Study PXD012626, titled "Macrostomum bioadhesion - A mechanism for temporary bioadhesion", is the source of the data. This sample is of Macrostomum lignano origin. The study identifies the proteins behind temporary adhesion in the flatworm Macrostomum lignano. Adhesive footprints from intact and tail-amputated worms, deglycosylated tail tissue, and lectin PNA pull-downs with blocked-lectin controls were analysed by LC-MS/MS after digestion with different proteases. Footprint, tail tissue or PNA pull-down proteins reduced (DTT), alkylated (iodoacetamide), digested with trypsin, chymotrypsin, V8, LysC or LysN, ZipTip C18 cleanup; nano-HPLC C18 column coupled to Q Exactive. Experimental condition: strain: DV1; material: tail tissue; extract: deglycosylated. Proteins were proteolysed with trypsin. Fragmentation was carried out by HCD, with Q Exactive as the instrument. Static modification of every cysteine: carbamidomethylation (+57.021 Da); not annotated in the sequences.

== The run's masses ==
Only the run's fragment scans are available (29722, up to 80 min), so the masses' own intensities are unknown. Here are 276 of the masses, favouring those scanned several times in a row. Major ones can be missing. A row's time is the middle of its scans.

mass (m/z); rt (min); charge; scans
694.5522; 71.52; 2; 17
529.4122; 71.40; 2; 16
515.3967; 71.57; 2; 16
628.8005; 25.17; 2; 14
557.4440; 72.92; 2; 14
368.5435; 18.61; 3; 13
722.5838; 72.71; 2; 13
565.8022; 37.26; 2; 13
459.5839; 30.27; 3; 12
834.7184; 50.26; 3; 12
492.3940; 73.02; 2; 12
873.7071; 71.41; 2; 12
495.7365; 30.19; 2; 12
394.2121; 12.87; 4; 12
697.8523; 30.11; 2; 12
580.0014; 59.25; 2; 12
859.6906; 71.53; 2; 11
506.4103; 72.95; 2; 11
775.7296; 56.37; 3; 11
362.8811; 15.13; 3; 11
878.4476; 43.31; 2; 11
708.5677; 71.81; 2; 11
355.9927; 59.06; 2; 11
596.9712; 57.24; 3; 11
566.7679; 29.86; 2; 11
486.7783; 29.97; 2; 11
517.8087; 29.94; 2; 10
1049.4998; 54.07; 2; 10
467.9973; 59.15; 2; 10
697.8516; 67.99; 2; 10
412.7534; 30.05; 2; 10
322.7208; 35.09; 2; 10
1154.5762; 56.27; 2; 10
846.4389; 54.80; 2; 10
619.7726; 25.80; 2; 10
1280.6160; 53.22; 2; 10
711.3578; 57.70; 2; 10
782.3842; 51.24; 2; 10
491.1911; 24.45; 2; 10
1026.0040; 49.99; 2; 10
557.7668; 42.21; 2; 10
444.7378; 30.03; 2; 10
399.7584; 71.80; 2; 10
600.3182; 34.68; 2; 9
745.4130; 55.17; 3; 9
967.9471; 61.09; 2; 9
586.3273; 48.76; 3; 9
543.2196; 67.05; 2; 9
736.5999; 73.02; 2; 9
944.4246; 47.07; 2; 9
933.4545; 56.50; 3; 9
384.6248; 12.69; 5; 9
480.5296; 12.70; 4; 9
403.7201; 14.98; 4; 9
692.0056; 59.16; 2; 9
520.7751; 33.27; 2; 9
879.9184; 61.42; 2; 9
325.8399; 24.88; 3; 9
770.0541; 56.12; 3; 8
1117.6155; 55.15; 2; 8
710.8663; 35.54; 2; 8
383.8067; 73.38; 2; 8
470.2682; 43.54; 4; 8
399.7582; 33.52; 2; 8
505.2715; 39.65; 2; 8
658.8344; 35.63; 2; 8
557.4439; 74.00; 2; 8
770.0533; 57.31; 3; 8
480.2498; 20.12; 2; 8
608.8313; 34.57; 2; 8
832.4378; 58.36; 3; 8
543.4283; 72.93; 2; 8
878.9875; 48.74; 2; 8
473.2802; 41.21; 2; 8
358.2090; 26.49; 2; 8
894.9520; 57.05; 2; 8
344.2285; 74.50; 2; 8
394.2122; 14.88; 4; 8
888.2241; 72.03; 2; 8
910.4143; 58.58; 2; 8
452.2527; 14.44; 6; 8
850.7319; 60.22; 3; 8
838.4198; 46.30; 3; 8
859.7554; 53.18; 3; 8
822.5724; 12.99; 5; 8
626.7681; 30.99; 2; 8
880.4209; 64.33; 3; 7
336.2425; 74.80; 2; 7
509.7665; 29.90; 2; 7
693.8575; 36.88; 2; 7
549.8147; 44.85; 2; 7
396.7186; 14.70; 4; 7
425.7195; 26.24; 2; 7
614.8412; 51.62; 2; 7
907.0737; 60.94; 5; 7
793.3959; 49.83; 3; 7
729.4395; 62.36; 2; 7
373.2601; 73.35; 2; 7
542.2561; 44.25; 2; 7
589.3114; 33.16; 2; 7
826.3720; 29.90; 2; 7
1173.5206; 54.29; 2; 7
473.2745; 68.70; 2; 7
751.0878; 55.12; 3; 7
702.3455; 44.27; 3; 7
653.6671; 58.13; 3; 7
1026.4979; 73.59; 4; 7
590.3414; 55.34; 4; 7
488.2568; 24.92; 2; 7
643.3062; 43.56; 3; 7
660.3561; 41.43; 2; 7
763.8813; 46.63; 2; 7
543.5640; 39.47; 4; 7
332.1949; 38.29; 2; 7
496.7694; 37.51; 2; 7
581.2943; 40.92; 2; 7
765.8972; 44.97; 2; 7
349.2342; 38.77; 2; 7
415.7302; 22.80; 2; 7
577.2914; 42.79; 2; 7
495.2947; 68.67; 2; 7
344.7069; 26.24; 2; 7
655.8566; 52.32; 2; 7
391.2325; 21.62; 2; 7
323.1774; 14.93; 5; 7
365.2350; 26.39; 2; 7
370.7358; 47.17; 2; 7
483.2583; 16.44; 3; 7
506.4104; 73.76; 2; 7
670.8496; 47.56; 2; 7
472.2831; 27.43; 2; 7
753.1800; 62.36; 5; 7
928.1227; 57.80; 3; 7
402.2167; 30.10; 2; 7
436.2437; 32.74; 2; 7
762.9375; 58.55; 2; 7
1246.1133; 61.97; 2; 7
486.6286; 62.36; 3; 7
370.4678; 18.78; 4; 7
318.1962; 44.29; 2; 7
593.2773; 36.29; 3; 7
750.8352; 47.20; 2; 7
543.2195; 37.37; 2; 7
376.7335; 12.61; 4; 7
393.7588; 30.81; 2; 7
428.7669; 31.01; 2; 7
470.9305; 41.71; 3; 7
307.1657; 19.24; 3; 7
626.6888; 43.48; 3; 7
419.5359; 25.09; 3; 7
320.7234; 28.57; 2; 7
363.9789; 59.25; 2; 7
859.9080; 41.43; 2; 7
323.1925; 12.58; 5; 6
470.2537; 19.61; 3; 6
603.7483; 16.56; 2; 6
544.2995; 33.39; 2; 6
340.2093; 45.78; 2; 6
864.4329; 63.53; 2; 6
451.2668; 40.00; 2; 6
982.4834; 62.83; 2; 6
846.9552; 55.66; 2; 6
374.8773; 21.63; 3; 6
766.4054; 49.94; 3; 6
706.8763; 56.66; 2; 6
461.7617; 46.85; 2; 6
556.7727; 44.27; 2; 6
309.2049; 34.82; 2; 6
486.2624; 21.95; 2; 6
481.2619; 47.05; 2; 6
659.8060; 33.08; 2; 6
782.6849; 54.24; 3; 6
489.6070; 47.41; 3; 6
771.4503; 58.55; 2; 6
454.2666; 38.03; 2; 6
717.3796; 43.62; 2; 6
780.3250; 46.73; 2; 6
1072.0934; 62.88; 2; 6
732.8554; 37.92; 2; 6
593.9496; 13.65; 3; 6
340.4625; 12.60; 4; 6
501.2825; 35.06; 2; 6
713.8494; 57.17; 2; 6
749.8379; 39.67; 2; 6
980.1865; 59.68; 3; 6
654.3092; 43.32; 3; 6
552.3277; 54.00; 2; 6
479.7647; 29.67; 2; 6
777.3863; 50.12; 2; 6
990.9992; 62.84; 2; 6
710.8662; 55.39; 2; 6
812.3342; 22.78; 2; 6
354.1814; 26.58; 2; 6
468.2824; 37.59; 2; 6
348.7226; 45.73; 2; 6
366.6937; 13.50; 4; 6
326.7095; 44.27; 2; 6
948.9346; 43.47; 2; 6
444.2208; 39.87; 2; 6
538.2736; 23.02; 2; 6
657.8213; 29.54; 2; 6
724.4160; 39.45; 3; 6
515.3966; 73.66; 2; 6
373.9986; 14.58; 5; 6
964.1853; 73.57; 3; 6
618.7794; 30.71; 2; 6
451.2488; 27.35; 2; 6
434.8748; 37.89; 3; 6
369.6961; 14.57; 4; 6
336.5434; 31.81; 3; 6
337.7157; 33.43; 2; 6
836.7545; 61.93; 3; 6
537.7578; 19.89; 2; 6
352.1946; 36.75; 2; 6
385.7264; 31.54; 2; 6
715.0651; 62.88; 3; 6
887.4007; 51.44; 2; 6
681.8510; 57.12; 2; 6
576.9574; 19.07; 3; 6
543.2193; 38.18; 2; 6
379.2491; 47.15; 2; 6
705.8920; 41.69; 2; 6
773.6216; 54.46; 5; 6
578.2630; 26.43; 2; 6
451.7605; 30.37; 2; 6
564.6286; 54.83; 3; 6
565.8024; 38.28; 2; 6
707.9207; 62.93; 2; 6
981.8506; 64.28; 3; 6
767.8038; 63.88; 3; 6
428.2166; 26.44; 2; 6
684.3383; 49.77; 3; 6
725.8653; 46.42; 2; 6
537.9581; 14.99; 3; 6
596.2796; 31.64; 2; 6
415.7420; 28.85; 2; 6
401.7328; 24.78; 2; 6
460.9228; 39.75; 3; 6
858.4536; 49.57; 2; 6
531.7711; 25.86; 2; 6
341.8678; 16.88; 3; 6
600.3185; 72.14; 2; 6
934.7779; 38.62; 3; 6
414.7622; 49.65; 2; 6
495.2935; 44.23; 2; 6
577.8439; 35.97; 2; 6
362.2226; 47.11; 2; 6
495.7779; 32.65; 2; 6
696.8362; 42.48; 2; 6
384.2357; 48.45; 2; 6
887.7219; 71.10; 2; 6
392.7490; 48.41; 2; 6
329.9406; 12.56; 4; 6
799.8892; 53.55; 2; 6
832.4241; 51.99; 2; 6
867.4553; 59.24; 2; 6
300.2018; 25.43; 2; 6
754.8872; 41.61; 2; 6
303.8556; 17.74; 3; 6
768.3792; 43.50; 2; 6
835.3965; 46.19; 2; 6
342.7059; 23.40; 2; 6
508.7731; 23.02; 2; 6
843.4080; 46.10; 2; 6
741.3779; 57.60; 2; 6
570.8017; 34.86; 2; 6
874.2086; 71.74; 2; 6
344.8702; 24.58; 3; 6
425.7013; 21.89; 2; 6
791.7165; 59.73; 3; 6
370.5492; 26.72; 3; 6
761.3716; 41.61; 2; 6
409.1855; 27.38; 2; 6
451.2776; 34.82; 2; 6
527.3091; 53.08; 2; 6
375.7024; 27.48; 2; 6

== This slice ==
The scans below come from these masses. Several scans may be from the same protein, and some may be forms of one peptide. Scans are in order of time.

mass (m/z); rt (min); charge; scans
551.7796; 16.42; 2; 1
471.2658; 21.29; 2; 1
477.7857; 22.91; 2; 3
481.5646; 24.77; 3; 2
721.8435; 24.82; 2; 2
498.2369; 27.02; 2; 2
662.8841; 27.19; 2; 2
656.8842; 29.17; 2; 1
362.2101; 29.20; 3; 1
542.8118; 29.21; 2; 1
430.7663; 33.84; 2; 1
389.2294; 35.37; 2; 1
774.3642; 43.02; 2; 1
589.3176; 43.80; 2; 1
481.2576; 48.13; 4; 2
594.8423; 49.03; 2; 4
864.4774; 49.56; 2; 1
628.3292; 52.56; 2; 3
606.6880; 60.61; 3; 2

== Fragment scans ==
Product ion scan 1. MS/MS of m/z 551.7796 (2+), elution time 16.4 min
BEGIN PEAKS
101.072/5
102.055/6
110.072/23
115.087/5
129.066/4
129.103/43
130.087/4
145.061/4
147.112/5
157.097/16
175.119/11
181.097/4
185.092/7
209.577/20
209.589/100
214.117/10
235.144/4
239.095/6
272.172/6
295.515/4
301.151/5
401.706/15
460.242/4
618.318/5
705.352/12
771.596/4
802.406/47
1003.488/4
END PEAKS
Labelled peaks: y8+ 802.406; a2+ 129.103; b2+ 157.097; y8++ 401.706; y7+ 705.352; y1+ 175.119; b3+ 214.117; internal-SP 185.092; y2+ 272.172; b4+ 301.151; y6+ 618.318; y11+ 1003.488; internal-GS 145.061
Putative peptide: VGGSPSSSATPR [very strong, 99%]
Protein: Uncharacterized protein (BOX15_Mlig002750g2, A0A267DQG0)

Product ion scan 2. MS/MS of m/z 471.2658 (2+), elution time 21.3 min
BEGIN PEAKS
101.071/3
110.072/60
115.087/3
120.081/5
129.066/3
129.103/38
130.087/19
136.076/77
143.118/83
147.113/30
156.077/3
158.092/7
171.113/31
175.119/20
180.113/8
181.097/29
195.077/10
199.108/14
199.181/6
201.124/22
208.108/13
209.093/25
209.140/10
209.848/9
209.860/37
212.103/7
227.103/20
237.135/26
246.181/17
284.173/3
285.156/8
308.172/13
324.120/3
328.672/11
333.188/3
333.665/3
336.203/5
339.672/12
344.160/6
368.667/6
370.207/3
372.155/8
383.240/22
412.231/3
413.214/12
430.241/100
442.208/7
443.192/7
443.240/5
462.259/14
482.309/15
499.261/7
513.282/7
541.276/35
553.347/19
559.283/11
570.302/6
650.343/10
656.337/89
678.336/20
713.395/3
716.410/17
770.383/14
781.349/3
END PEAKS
Labelled peaks: imm Y 136.076; imm H 110.072; y1-H2O+ 129.103; b5-H2O+ 541.276; y1+ 147.113; b2-NH3+ 209.093; y3+ 383.240; b6-H2O+ 678.336; y5+ 553.347; y1-NH3+ 130.087; y2+ 246.181; y6+ 716.410; y4+ 482.309; precursor-H2O++ 462.259; b2-H2O+ 208.108; internal-AVH 308.172; b6-H2O++ 339.672; b5+ 559.283; b3-NH3+ 372.155; b4-NH3+ 443.192; b4-H2O+ 442.208; internal-VHV 336.203; a1+ 101.071
Putative peptide: QPYAVHVK [very strong, 99%]
Protein: Large ribosomal subunit protein uL4 C-terminal domain-containing protein (BOX15_Mlig026115g3, A0A267FS98)
Probable co-eluting peptide: GLNPEPSAR [z=2] - b2+ 171.113; y1+ 175.119; b3+ 285.156; y3+ 333.188; y4+ 430.241; y6+ 656.337; y7+ 770.383

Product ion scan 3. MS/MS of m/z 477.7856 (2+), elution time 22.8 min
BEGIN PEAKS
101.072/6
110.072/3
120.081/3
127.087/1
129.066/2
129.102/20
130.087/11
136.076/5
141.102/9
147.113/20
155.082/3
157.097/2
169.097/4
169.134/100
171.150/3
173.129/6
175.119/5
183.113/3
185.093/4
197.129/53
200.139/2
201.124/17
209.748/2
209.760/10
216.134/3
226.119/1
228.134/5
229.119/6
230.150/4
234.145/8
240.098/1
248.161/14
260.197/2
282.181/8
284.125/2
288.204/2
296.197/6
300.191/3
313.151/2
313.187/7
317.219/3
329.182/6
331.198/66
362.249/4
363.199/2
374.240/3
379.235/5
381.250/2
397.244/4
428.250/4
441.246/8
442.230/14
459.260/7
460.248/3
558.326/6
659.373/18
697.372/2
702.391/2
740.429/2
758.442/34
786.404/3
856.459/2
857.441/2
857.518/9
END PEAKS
Labelled peaks: a2+ 169.134; y3+ 331.198; b2+ 197.129; y7+ 758.442; y1+ 147.113; y1-H2O+ 129.102; y6+ 659.373; internal-VT 201.124; y4-NH3+ 442.230; y1-NH3+ 130.087; y8+ 857.518; y4-H2O+ 441.246; internal-VVT-H2O 282.181; y2+ 234.145; y4+ 459.260; y3-H2O+ 313.187; b3+ 296.197; internal-TVQ 329.182; internal-VT-CO 173.129; y5+ 558.326; imm Q 101.072; internal-VQ 228.134; b4-H2O+ 379.235; b4+ 397.244; internal-VTVQ 428.250; internal-PS 185.093; y2-H2O+ 216.134; internal-VT-H2O 183.113; internal-VVT 300.191; internal-QPS 313.151; internal-PS-CO 157.097; y7-H2O+ 740.429; internal-VQ-CO 200.139; internal-QP 226.119
Putative peptide: PVVTVQPSK [very strong, 99%]
Protein: Large ribosomal subunit protein uL4 C-terminal domain-containing protein (BOX15_Mlig026115g3, A0A267FS98)

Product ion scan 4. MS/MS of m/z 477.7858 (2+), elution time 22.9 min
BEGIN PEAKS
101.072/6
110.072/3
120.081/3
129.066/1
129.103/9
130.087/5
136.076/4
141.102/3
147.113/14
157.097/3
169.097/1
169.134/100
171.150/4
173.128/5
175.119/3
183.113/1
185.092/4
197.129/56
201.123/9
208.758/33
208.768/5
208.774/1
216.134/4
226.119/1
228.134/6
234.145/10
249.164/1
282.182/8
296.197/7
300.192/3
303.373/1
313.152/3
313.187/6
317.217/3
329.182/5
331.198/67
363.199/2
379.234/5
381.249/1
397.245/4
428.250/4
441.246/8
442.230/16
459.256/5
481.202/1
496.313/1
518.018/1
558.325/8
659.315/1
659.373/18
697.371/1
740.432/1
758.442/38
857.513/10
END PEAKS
Same precursor as scan 3 and at about the same time. The peaks in common include that scan's y1+, y2+, y3+, y4+, y5+, y6+, y7+ and y8+.
Labelled peaks: a2+ 169.134; y3+ 331.198; b2+ 197.129; y7+ 758.442; y6+ 659.373; y4-NH3+ 442.230; y1+ 147.113; y8+ 857.513; y2+ 234.145; y1-H2O+ 129.103; internal-VT 201.123; internal-VVT-H2O 282.182; y5+ 558.325; y4-H2O+ 441.246; b3+ 296.197; internal-VQ 228.134; y3-H2O+ 313.187; imm Q 101.072; y1-NH3+ 130.087; internal-VT-CO 173.128; internal-TVQ 329.182; y4+ 459.256; b4-H2O+ 379.234; internal-VTVQ 428.250; y2-H2O+ 216.134; b4+ 397.245; internal-PS 185.092; internal-VVT 300.192; internal-PS-CO 157.097; internal-QPS 313.152; y7-H2O+ 740.432; internal-QP 226.119; b5+ 496.313; internal-VT-H2O 183.113
Putative peptide: PVVTVQPSK [very strong, 99%]
Protein: Large ribosomal subunit protein uL4 C-terminal domain-containing protein (BOX15_Mlig026115g3, A0A267FS98)

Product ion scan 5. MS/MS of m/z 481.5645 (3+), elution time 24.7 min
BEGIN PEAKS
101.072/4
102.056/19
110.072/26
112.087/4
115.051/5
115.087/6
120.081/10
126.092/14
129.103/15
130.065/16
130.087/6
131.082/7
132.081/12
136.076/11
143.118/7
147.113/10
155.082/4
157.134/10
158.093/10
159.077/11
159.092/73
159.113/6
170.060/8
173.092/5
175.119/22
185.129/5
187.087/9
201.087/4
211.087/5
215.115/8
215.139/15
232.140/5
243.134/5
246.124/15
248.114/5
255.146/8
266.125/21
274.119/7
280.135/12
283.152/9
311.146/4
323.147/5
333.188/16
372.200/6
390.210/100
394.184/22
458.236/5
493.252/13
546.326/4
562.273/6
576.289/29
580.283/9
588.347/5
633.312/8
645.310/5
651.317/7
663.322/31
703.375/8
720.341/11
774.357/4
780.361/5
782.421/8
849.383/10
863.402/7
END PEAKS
Labelled peaks: y4+ 390.210; imm W 159.092; y6+ 663.322; y5+ 576.289; imm H 110.072; b4+ 394.184; y1+ 175.119; b3+ 266.125; imm E 102.056; y3+ 333.188; internal-SW-CO 246.124; b5+ 493.252; y5-NH3++ 280.135; internal-SA 159.077; b9-H2O+ 849.383; y1-NH3+ 158.093; b6+ 580.283; y2-NH3+ 215.115; b7-H2O+ 633.312; y8+ 863.402; internal-SA-CO 131.082; b7+ 651.317; internal-SW 274.119; b6-H2O+ 562.273; y4-H2O+ 372.200; internal-AE-CO 173.092; y2+ 232.140; y6-H2O+ 645.310; b3-H2O+ 248.114; internal-GHQ 323.147; b8+ 780.361; internal-AE 201.087; imm R-NH3 112.087; a2+ 101.072; y7-H2O+ 774.357
Putative peptide: AGHQVSAESWGTGR [very strong, 99%]
Protein: Large ribosomal subunit protein uL4 C-terminal domain-containing protein (BOX15_Mlig026115g3, A0A267FS98)

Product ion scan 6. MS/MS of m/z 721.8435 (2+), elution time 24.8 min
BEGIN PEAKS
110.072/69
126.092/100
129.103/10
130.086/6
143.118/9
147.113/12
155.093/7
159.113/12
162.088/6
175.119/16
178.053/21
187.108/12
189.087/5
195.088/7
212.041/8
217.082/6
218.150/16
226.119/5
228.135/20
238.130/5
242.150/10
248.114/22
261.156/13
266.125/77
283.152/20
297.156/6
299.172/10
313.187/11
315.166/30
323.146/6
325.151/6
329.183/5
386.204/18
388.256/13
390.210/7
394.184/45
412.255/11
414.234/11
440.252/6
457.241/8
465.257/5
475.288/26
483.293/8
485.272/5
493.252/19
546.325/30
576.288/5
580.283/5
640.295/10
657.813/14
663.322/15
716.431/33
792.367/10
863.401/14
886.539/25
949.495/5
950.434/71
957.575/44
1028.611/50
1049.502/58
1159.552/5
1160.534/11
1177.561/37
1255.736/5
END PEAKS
Same neutral mass as scan 5, at another charge and at about the same time. The peaks in common include that scan's b4+, b5+, b6+, y1+, y4+, y5+, y6+ and y8+.
Labelled peaks: b3+ 266.125; y9+ 950.434; imm H 110.072; y10+ 1049.502; b4+ 394.184; y11+ 1177.561; internal-QVS 315.166; b3-H2O+ 248.114; internal-QV 228.135; b5+ 493.252; internal-QVSA 386.204; y1+ 175.119; y6+ 663.322; y12++ 657.813; y8+ 863.401; internal-VS 187.108; internal-VS-CO 159.113; y11-NH3+ 1160.534; y7+ 792.367; internal-GH 195.088; y4+ 390.210; internal-QVS-H2O 297.156; internal-ES 217.082; internal-GHQ 323.146; a5+ 465.257; a3+ 238.130; internal-ES-CO 189.087; b6+ 580.283; y11-H2O+ 1159.552; y5+ 576.288
Putative peptide: AGHQVSAESWGTGR [very strong, 99%]
Protein: Large ribosomal subunit protein uL4 C-terminal domain-containing protein (BOX15_Mlig026115g3, A0A267FS98)

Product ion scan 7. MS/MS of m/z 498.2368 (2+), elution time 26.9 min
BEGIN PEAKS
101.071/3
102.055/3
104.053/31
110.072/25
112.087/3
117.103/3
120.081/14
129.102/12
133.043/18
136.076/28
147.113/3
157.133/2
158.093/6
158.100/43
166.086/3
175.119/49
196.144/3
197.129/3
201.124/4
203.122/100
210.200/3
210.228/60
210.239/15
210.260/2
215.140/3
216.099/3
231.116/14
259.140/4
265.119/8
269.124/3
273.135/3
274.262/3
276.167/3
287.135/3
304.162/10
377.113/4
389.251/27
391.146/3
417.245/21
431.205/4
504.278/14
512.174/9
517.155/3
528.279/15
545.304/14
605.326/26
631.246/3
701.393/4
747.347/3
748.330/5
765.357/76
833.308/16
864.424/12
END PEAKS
Labelled peaks: a2+ 203.122; y6+ 765.357; y1+ 175.119; imm M 104.053; y3+ 389.251; y5+ 605.326; imm C(cam) 133.043; y4+ 504.278; b2+ 231.116; y7+ 864.424; y1-NH3+ 158.093; y6-NH3+ 748.330; internal-CTD 377.113; y2-NH3+ 259.140; y2+ 276.167; imm R-NH3 112.087; y6-H2O+ 747.347; b3+ 391.146; internal-LT 215.140; internal-LT-H2O 197.129
Putative peptide: MVCTDLTR [very strong, 99%]
Protein: Large ribosomal subunit protein uL4 C-terminal domain-containing protein (BOX15_Mlig026115g3, A0A267FS98)

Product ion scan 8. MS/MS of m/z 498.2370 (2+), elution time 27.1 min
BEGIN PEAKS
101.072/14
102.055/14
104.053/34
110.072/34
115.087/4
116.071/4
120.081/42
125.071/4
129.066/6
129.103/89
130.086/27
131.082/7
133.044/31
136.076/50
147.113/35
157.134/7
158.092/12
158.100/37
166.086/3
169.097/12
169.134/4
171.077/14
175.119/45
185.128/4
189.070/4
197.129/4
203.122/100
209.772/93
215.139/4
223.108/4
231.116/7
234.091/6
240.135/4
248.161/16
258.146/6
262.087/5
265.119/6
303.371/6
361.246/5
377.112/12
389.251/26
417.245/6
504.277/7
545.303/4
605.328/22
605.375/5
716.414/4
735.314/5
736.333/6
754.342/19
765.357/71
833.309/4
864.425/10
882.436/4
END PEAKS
Same precursor as scan 7 and at about the same time. Shared peaks include that scan's b2+, y1+, y3+, y4+, y5+, y6+ and y7+.
Labelled peaks: a2+ 203.122; y6+ 765.357; y1+ 175.119; imm M 104.053; imm C(cam) 133.044; y3+ 389.251; y5+ 605.328; internal-CTD 377.112; y1-NH3+ 158.092; y7+ 864.425; b2+ 231.116; y4+ 504.277
Putative peptide: MVCTDLTR [very strong, 99%]
Protein: Large ribosomal subunit protein uL4 C-terminal domain-containing protein (BOX15_Mlig026115g3, A0A267FS98)

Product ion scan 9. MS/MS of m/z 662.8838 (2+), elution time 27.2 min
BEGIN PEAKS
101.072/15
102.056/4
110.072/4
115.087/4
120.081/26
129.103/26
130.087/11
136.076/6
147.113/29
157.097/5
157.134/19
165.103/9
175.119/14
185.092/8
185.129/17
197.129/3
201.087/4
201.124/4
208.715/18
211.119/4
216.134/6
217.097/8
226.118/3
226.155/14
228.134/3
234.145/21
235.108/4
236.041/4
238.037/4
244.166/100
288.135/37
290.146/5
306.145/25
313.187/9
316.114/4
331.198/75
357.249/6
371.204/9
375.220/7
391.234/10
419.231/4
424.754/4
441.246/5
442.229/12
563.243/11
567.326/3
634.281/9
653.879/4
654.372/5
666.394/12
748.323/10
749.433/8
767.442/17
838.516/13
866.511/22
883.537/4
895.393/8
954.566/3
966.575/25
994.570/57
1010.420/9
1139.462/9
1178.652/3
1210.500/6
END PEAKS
Relative to scan 4, the neutral mass is about 370.20 Da heavier. Shared peaks include scan 4's y1+, y2+ and y3+. Shifted by that mass: that scan's b2+ to 567.326 (b5+ here), b3+ to 666.394 (b6+ here), b4+ to 767.442 (b7+ here), b5+ to 866.511 (b8+ here).
Labelled peaks: y3+ 331.198; b9+ 994.570; y1+ 147.113; y1-H2O+ 129.103; a9+ 966.575; b8+ 866.511; y2+ 234.145; b7+ 767.442; imm Q 101.072; a8+ 838.516; y4-NH3+ 442.229; b6+ 666.394; y1-NH3+ 130.087; y3-H2O+ 313.187; b3+ 371.204; b7-H2O+ 749.433; b7-H2O++ 375.220; y2-H2O+ 216.134; y4-H2O+ 441.246; precursor-NH3++ 654.372; b8-H2O++ 424.754; precursor-H2O++ 653.879; b5+ 567.326; y9+ 954.566; b11+ 1178.652
Putative peptide: (ac)-TARPVVTVQPSK [very strong, 99%]
Protein: Large ribosomal subunit protein uL4 C-terminal domain-containing protein (BOX15_Mlig026115g3, A0A267FS98)

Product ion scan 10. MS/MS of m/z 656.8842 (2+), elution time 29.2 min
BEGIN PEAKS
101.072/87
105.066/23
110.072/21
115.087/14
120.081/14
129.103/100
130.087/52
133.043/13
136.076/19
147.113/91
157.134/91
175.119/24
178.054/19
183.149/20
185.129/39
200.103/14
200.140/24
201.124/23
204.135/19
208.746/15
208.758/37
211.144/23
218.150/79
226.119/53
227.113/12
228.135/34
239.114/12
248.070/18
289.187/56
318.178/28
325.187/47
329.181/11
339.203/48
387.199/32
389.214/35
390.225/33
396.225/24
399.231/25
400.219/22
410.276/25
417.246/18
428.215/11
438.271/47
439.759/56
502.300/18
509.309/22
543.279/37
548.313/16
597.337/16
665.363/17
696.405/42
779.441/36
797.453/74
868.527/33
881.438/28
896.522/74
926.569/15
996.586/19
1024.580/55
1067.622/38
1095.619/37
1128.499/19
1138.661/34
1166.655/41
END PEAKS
Labelled peaks: y1-H2O+ 129.103; y1+ 147.113; imm Q 101.072; y2+ 218.150; b8+ 896.522; b7+ 797.453; y3+ 289.187; b8-H2O++ 439.759; b9+ 1024.580; y1-NH3+ 130.087; b6+ 696.405; b11+ 1166.655; a10+ 1067.622; b10+ 1095.619; b7-H2O+ 779.441; internal-VQ 228.135; a11+ 1138.661; a8+ 868.527; b7-H2O++ 390.225; b3+ 387.199; b7++ 399.231; y2-H2O+ 200.140; internal-PI 211.144; y2-NH3+ 201.124; y4-NH3+ 400.219; internal-PI-CO 183.149; a9+ 996.586; y4+ 417.246; b5+ 597.337; b10++ 548.313; y9+ 926.569; internal-QA 200.103; internal-TVQ 329.181
Putative peptide: (ac)-TSRPIVTVQAAK [very strong, 99%]
Protein: a variant or close relative of Large ribosomal subunit protein uL4 C-terminal domain-containing protein (BOX15_Mlig026115g3, A0A267FS98)
Probable co-eluting peptide: ALSCSEYLANGK [z=2] - b2+ 185.129; y2+ 204.135; y3+ 318.178; y4+ 389.214; y5+ 502.300; y6+ 665.363; y8+ 881.438; y10+ 1128.499

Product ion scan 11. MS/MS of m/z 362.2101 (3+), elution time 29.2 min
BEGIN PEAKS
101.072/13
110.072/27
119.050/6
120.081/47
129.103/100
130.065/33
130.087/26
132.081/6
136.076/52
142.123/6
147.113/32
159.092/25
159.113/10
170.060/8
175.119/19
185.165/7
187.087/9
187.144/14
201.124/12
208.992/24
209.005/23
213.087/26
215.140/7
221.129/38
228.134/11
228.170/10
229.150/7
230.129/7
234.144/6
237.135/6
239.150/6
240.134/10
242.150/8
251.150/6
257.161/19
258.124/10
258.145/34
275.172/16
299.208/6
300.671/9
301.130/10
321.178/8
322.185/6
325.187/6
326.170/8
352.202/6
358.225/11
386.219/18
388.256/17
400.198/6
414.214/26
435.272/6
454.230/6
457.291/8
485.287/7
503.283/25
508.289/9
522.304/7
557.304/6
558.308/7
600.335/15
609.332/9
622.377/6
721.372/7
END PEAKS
Labelled peaks: y1-H2O+ 129.103; y2-NH3+ 258.145; y1+ 147.113; y1-NH3+ 130.087; imm W 159.092; y4+ 503.283; y2-H2O+ 257.161; internal-KAW 386.219; y3+ 388.256; y2+ 275.172; y5+ 600.335; imm Q 101.072; b2+ 228.170; y5++ 300.671; internal-PDI 326.170; a4+ 457.291; b4+ 485.287; b3+ 299.208; internal-PDIQ 454.230; b4-H2O++ 234.144
Putative peptide: VKAWPDIQK [very strong, 99%]
Protein: Large ribosomal subunit protein uL4 C-terminal domain-containing protein (BOX15_Mlig026115g3, A0A267FS98)

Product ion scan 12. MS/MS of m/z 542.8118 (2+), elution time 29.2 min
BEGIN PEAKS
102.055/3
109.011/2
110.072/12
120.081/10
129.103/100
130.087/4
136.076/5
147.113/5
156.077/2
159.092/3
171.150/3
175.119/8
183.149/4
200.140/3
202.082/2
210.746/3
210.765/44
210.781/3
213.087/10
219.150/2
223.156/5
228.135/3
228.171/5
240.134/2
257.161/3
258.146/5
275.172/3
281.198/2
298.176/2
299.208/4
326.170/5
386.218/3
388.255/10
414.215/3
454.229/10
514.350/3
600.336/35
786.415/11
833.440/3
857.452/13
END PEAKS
The same neutral mass as scan 11, in a different charge state and at about the same time. Shared peaks include that scan's b2+, b3+, y1+, y2+, y3+ and y5+.
Labelled peaks: y1-H2O+ 129.103; y5+ 600.336; y7+ 857.452; y6+ 786.415; internal-PDIQ 454.229; y3+ 388.255; y1+ 147.113; b2+ 228.171; internal-PDI 326.170; y2-NH3+ 258.146; b3+ 299.208; y1-NH3+ 130.087; imm W 159.092; y2-H2O+ 257.161; internal-KAW 386.218; y2+ 275.172; b3-H2O+ 281.198
Putative peptide: VKAWPDIQK [very strong, 99%]
Protein: Large ribosomal subunit protein uL4 C-terminal domain-containing protein (BOX15_Mlig026115g3, A0A267FS98)

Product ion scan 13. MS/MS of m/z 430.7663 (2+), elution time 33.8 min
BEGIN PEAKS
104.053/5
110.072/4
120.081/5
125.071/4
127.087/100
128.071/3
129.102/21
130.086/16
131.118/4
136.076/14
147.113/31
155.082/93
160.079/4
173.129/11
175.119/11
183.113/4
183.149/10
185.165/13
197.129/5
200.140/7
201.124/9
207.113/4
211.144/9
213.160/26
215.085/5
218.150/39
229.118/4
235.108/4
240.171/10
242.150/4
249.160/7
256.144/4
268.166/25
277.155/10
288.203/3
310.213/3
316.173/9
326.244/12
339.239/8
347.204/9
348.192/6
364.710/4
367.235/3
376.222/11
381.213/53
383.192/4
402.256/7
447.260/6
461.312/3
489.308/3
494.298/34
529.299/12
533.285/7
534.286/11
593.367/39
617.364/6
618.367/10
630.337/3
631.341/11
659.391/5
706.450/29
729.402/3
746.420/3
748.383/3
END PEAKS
Labelled peaks: a2+ 127.087; b2+ 155.082; y3+ 381.213; y2+ 218.150; y5+ 593.367; y4+ 494.298; y1+ 147.113; y6+ 706.450; internal-LV 213.160; b3+ 268.166; y1-H2O+ 129.102; y1-NH3+ 130.086; imm Y 136.076; internal-LV-CO 185.165; internal-LVI 326.244; internal-VIY 376.222; internal-PL-CO 183.149; a3+ 240.171; internal-IY 277.155; internal-PL 211.144; y2-NH3+ 201.124; a4+ 339.239; internal-IY-CO 249.160; y2-H2O+ 200.140; y7++ 402.256; internal-IYA 348.192; internal-VIYA 447.260; internal-YA-CO 207.113; internal-YA 235.108; internal-PLV 310.213; internal-LVIY 489.308; b4+ 367.235
Putative peptide: GPLVIYAK [very strong, 99%]
Protein: Large ribosomal subunit protein uL4 C-terminal domain-containing protein (BOX15_Mlig026115g3, A0A267FS98)

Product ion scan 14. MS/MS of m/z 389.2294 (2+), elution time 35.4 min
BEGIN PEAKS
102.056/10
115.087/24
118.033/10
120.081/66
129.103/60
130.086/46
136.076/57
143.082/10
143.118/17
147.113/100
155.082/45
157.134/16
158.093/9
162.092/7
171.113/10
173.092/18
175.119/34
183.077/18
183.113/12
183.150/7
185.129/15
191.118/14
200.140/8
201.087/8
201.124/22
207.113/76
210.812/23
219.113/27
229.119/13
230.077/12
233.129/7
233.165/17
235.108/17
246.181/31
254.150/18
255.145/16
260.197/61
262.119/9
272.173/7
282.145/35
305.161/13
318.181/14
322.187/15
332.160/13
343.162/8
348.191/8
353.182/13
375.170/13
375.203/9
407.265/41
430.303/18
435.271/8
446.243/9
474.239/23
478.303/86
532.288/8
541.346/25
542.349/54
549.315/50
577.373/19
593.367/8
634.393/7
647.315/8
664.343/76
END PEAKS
Labelled peaks: y1+ 147.113; y4+ 478.303; imm F 120.081; y2+ 260.197; y1-H2O+ 129.103; y1-NH3+ 130.086; y3+ 407.265; b3-H2O+ 282.145; y5+ 577.373; b2-H2O+ 183.077; a2+ 173.092; internal-VAF 318.181; b4-H2O+ 353.182; a1+ 102.056; b2+ 201.087
Putative peptide: EAVAFLK [strong, 90%]
Protein: Large ribosomal subunit protein uL4 C-terminal domain-containing protein (BOX15_Mlig026115g3, A0A267FS98)

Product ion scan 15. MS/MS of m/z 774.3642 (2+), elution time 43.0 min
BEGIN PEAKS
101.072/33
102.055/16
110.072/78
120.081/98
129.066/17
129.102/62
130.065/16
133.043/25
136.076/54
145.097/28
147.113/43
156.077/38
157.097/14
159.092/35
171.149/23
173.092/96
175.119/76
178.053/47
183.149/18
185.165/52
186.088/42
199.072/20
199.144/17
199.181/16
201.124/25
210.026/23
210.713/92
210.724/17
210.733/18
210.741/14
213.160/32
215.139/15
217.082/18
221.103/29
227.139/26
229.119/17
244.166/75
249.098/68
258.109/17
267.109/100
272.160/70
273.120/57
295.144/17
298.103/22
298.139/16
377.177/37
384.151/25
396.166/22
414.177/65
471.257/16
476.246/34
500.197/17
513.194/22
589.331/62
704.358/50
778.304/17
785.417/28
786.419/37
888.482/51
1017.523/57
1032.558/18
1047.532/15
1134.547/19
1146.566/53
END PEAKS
Labelled peaks: y1+ 175.119; y5+ 589.331; y2-NH3+ 273.120; y9+ 1017.523; y10+ 1146.566; y8+ 888.482; y6+ 704.358; y3+ 377.177; y4+ 476.246; imm Q 101.072; b4-H2O+ 384.151; b5-H2O+ 513.194; b2-H2O+ 199.072; b2+ 217.082; a1+ 102.055
Putative peptide: ESGQEEIADIVSDR [very strong, 99%]
Protein: Uncharacterized protein (BOX15_Mlig011092g2, A0A267DJ62)

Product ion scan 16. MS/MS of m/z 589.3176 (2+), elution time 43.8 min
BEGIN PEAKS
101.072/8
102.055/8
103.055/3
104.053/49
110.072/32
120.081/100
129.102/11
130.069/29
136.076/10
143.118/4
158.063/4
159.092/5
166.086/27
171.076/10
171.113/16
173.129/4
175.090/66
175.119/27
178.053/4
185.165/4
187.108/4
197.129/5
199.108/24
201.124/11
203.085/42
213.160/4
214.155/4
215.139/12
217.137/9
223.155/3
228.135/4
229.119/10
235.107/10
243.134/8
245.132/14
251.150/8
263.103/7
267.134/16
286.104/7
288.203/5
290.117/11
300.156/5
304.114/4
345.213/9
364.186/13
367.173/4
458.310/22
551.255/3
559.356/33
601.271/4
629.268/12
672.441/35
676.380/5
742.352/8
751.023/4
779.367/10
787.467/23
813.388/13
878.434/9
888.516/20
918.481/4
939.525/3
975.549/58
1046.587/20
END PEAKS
Labelled peaks: a2+ 175.090; y9+ 975.549; imm M 104.053; b2+ 203.085; y6+ 672.441; y5+ 559.356; y1+ 175.119; y7+ 787.467; y4+ 458.310; y10+ 1046.587; y8+ 888.516; internal-GI 171.113; internal-LT 215.139; internal-DL-CO 201.124; b3+ 290.117; internal-DL 229.119; internal-STD-H2O 286.104; internal-LT-H2O 197.129; y2+ 288.203; internal-STD 304.114; b6-H2O+ 601.271; internal-GI-CO 143.118
Putative peptide: MASTDLTGILR [very strong, 99%]
Protein: a variant or close relative of Large ribosomal subunit protein uL4 C-terminal domain-containing protein (BOX15_Mlig026115g3, A0A267FS98)

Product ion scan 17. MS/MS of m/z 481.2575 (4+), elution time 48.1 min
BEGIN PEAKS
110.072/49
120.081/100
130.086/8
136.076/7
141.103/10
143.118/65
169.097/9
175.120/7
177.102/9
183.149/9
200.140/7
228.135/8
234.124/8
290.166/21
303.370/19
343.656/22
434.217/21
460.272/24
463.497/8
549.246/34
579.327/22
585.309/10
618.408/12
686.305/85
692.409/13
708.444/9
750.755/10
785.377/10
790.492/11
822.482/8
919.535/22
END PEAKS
Labelled peaks: imm F 120.081; y5+ 686.305; imm H 110.072; y4+ 549.246; internal-PIRPD 579.327; y5++ 343.656; y3+ 434.217; internal-PIRPDI 692.409; a2+ 141.103; y6+ 785.377; y14+++ 585.309; b2+ 169.097; y15++++ 463.497; internal-LN 228.135; y1+ 175.120; internal-LN-CO 200.140
Putative peptide: APIRPDILNFVHDQMR [strong, 90%]
Protein: Large ribosomal subunit protein uL4 C-terminal domain-containing protein (BOX15_Mlig026115g3, A0A267FS98)

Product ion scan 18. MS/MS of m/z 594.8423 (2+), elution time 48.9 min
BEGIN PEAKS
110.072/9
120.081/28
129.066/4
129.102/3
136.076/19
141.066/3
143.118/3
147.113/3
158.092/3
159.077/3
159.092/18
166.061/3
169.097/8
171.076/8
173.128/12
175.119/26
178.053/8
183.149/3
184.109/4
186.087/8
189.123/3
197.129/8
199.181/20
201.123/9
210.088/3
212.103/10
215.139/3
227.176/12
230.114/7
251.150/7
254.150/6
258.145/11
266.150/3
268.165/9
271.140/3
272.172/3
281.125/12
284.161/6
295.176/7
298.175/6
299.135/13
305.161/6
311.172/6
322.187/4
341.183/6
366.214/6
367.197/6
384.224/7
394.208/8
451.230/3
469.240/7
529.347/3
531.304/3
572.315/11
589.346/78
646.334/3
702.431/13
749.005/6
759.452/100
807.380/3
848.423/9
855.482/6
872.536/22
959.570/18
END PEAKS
Labelled peaks: y7+ 759.452; y5+ 589.346; imm F 120.081; y1+ 175.119; y8+ 872.536; y9+ 959.570; y6+ 702.431; b4-H2O+ 299.135; internal-SL-CO 173.128; internal-SLG 258.145; y5-NH3+ 572.315; b3-H2O+ 212.103; internal-GLP 268.165; internal-SL 201.123; internal-PA 169.097; b3+ 230.114; b6-H2O+ 469.240; y2-NH3+ 305.161; y2+ 322.187; b2+ 129.066; internal-GT-H2O 141.066; y1-NH3+ 158.092; internal-GT 159.077
Putative peptide: AGTSLGLPAVFR [very strong, 99%]
Protein: Large ribosomal subunit protein uL4 C-terminal domain-containing protein (BOX15_Mlig026115g3, A0A267FS98)

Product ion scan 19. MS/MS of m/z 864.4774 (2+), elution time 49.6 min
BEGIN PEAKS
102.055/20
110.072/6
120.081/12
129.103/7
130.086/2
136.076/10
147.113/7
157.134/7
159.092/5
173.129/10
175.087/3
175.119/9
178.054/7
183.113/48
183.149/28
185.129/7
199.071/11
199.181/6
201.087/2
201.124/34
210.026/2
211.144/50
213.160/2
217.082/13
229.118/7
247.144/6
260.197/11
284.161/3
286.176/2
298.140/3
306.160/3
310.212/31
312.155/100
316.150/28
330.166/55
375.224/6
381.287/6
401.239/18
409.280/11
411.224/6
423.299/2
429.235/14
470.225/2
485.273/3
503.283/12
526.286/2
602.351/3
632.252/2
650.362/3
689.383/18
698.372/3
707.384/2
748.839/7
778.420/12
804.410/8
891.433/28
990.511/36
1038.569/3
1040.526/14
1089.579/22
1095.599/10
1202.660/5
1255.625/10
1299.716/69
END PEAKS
Labelled peaks: b3-H2O+ 312.155; y12+ 1299.716; b3+ 330.166; internal-PL 211.144; b2-H2O+ 183.113; y9+ 990.511; b2+ 201.124; internal-VPL 310.212; internal-PL-CO 183.149; internal-SEV 316.150; y10+ 1089.579; imm E 102.055; y6+ 689.383; a4+ 401.239; b4+ 429.235; internal-SE 217.082; y4+ 503.283; internal-VPLV 409.280; internal-SE-H2O 199.071; y2+ 260.197; a2+ 173.129; y7+ 804.410; internal-EV 229.118; y1+ 147.113; y1-H2O+ 129.103; b4-H2O+ 411.224; y3+ 375.224; y11+ 1202.660; y5+ 602.351; y12++ 650.362; internal-SEV-H2O 298.140; y4-H2O+ 485.273; internal-VVS 286.176; y1-NH3+ 130.086; b5+ 526.286; internal-LV 213.160
Putative peptide: ISEVPLVVSDSVQDLK [very strong, 99%]
Protein: Large ribosomal subunit protein uL4 C-terminal domain-containing protein (BOX15_Mlig026115g3, A0A267FS98)

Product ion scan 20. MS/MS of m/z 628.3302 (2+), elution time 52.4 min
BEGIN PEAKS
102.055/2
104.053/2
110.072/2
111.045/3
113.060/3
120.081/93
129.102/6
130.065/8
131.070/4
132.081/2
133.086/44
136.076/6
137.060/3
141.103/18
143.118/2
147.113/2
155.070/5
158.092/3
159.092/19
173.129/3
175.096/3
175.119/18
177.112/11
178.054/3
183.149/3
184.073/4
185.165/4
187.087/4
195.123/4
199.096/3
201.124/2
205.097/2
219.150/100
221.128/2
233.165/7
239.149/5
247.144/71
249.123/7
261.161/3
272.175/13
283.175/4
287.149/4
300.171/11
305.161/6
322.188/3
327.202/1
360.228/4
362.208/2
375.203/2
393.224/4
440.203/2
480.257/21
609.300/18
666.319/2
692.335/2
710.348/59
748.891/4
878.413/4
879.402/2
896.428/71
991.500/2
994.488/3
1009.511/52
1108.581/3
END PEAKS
Labelled peaks: a2+ 219.150; imm F 120.081; b2+ 247.144; y7+ 896.428; y6+ 710.348; y8+ 1009.511; y4+ 480.257; imm W 159.092; y5+ 609.300; y1+ 175.119; internal-IW-CO 272.175; internal-IW 300.171; y2-NH3+ 305.161; y3+ 393.224; y7-H2O+ 878.413; b3+ 360.228; y9+ 1108.581; y1-NH3+ 158.092; y2+ 322.188; y6-H2O+ 692.335; y7-NH3+ 879.402; imm E 102.055; y7-NH3++ 440.203; y8-H2O+ 991.500
Putative peptide: FVIWTESAFR [very strong, 99%]
Protein: Large ribosomal subunit protein uL4 C-terminal domain-containing protein (BOX15_Mlig026115g3, A0A267FS98)

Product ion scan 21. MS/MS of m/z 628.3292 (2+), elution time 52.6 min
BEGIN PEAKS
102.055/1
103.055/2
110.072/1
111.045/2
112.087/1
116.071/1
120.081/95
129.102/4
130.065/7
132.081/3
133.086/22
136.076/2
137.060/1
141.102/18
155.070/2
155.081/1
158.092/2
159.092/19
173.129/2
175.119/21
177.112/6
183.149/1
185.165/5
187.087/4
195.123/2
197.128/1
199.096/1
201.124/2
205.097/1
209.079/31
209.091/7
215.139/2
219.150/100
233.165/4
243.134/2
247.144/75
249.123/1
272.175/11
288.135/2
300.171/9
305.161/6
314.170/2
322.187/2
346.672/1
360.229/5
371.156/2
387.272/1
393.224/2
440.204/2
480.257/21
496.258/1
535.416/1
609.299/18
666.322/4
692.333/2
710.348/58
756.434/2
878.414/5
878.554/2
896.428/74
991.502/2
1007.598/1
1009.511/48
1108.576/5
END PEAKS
Same precursor as scan 20 and at about the same time. Recurring here: scan 20's y2+, y3+, y4+, y5+, y6+, y7+, y8+ and y9+.
Labelled peaks: a2+ 219.150; imm F 120.081; b2+ 247.144; y7+ 896.428; y6+ 710.348; y8+ 1009.511; y1+ 175.119; y4+ 480.257; imm W 159.092; y5+ 609.299; internal-IW-CO 272.175; internal-IW 300.171; y2-NH3+ 305.161; y7-H2O+ 878.414; b3+ 360.229; y9+ 1108.576; y7-NH3++ 440.204; internal-WT 288.135; y2+ 322.187; y1-NH3+ 158.092; y6-H2O+ 692.333; y3+ 393.224; y8-H2O+ 991.502; imm E 102.055; imm R-NH3 112.087; y8-H2O++ 496.258; y6-H2O++ 346.672
Putative peptide: FVIWTESAFR [very strong, 99%]
Protein: Large ribosomal subunit protein uL4 C-terminal domain-containing protein (BOX15_Mlig026115g3, A0A267FS98)

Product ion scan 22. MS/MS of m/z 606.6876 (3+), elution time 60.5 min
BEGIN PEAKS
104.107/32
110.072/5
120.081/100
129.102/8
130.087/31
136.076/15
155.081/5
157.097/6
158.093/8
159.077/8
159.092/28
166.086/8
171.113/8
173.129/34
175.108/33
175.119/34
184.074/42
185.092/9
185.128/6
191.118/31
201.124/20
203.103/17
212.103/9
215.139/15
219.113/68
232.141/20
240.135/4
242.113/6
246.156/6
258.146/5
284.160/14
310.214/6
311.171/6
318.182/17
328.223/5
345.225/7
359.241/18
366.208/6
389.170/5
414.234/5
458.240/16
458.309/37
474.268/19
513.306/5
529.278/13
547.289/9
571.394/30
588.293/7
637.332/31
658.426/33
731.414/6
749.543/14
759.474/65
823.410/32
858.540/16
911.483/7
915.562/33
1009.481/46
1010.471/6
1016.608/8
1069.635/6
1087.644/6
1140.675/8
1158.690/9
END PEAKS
Labelled peaks: imm F 120.081; b2+ 219.113; y7+ 759.474; y4+ 458.309; y1+ 175.119; internal-VT-CO 173.129; y6+ 658.426; y9+ 915.562; a2+ 191.118; y5+ 571.394; internal-VT 201.124; y3+ 359.241; b3+ 318.182; y8+ 858.540; b5-H2O+ 458.240; b6-H2O+ 529.278; b6+ 547.289; y12+ 1158.690; internal-GV-CO 129.102; internal-AV 171.113; internal-AS 159.077; y10+ 1016.608; y12-H2O+ 1140.675; y1-NH3+ 158.093; y11+ 1087.644; y11-H2O+ 1069.635; internal-GV 157.097; b8+ 731.414; y2+ 246.156; internal-AI 185.128; internal-VAS 258.146; internal-VAS-H2O 240.135
Putative peptide: FAVASAIAATGVTSLVLAR [very strong, 99%]
Protein: Large ribosomal subunit protein uL4 C-terminal domain-containing protein (BOX15_Mlig026115g3, A0A267FS98)

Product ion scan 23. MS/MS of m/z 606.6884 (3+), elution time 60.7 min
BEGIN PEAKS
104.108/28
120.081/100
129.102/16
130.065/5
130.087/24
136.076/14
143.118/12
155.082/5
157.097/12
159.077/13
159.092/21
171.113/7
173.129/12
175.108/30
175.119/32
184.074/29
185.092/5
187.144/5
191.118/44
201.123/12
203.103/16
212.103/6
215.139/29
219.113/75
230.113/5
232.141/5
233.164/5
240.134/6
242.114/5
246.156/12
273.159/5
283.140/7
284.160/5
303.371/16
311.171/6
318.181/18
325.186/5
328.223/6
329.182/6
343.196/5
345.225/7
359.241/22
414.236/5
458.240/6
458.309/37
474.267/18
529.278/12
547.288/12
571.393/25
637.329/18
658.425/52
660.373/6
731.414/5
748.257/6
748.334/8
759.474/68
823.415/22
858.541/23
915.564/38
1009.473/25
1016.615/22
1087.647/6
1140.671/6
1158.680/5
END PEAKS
The same precursor as scan 22 and at about the same time. Shared peaks include that scan's y5+, y6+, y7+, y8+, y9+, y10+, y11+ and y12+.
Labelled peaks: imm F 120.081; b2+ 219.113; y7+ 759.474; y6+ 658.425; a2+ 191.118; y9+ 915.564; y4+ 458.309; y1+ 175.119; y5+ 571.393; y8+ 858.541; y3+ 359.241; y10+ 1016.615; b3+ 318.181; internal-GV-CO 129.102; internal-AS 159.077; internal-VT-CO 173.129; internal-AV-CO 143.118; internal-VT 201.123; y2+ 246.156; b6-H2O+ 529.278; b6+ 547.288; internal-GV 157.097; internal-AV 171.113; b7+ 660.373; internal-ASA-H2O 212.103; b5-H2O+ 458.240; y11+ 1087.647; internal-AVAS 329.182; y12-H2O+ 1140.671; b8+ 731.414; internal-ASAI 343.196; y12+ 1158.680; internal-ASA 230.113
Putative peptide: FAVASAIAATGVTSLVLAR [very strong, 99%]
Protein: Large ribosomal subunit protein uL4 C-terminal domain-containing protein (BOX15_Mlig026115g3, A0A267FS98)

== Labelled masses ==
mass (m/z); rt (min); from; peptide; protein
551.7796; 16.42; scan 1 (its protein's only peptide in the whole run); VGGSPSSSATPR; Uncharacterized protein (A0A267DQG0) (rests on one peptide)
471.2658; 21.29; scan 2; QPYAVHVK; Large ribosomal subunit protein uL4 C-terminal domain-containing protein (A0A267FS98)
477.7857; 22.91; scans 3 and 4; PVVTVQPSK; Large ribosomal subunit protein uL4 C-terminal domain-containing protein (A0A267FS98)
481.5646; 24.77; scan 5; AGHQVSAESWGTGR; Large ribosomal subunit protein uL4 C-terminal domain-containing protein (A0A267FS98)
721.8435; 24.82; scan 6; AGHQVSAESWGTGR; Large ribosomal subunit protein uL4 C-terminal domain-containing protein (A0A267FS98)
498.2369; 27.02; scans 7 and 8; MVCTDLTR; Large ribosomal subunit protein uL4 C-terminal domain-containing protein (A0A267FS98)
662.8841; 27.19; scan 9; (ac)-TARPVVTVQPSK; Large ribosomal subunit protein uL4 C-terminal domain-containing protein (A0A267FS98)
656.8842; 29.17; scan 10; (ac)-TSRPIVTVQAAK; a variant or close relative of Large ribosomal subunit protein uL4 C-terminal domain-containing protein (A0A267FS98)
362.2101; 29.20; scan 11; VKAWPDIQK; Large ribosomal subunit protein uL4 C-terminal domain-containing protein (A0A267FS98)
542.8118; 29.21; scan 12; VKAWPDIQK; Large ribosomal subunit protein uL4 C-terminal domain-containing protein (A0A267FS98)
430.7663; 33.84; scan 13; GPLVIYAK; Large ribosomal subunit protein uL4 C-terminal domain-containing protein (A0A267FS98)
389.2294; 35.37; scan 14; EAVAFLK; Large ribosomal subunit protein uL4 C-terminal domain-containing protein (A0A267FS98)
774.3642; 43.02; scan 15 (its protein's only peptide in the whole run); ESGQEEIADIVSDR; Uncharacterized protein (A0A267DJ62) (rests on one peptide)
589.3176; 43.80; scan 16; MASTDLTGILR; a variant or close relative of Large ribosomal subunit protein uL4 C-terminal domain-containing protein (A0A267FS98)
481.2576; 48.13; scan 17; APIRPDILNFVHDQMR; Large ribosomal subunit protein uL4 C-terminal domain-containing protein (A0A267FS98)
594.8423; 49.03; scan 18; AGTSLGLPAVFR; Large ribosomal subunit protein uL4 C-terminal domain-containing protein (A0A267FS98)
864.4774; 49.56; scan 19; ISEVPLVVSDSVQDLK; Large ribosomal subunit protein uL4 C-terminal domain-containing protein (A0A267FS98)
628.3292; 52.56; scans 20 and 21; FVIWTESAFR; Large ribosomal subunit protein uL4 C-terminal domain-containing protein (A0A267FS98)
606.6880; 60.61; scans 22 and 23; FAVASAIAATGVTSLVLAR; Large ribosomal subunit protein uL4 C-terminal domain-containing protein (A0A267FS98)

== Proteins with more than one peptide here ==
- Scans 2, 3, 4, 5, 6, 7, 8, 9, 10, 11, 12, 13, 14, 16, 17, 18, 19, 20, 21, 22 and 23: 15 peptides of Large ribosomal subunit protein uL4 C-terminal domain-containing protein (BOX15_Mlig026115g3, A0A267FS98) or of its close relatives.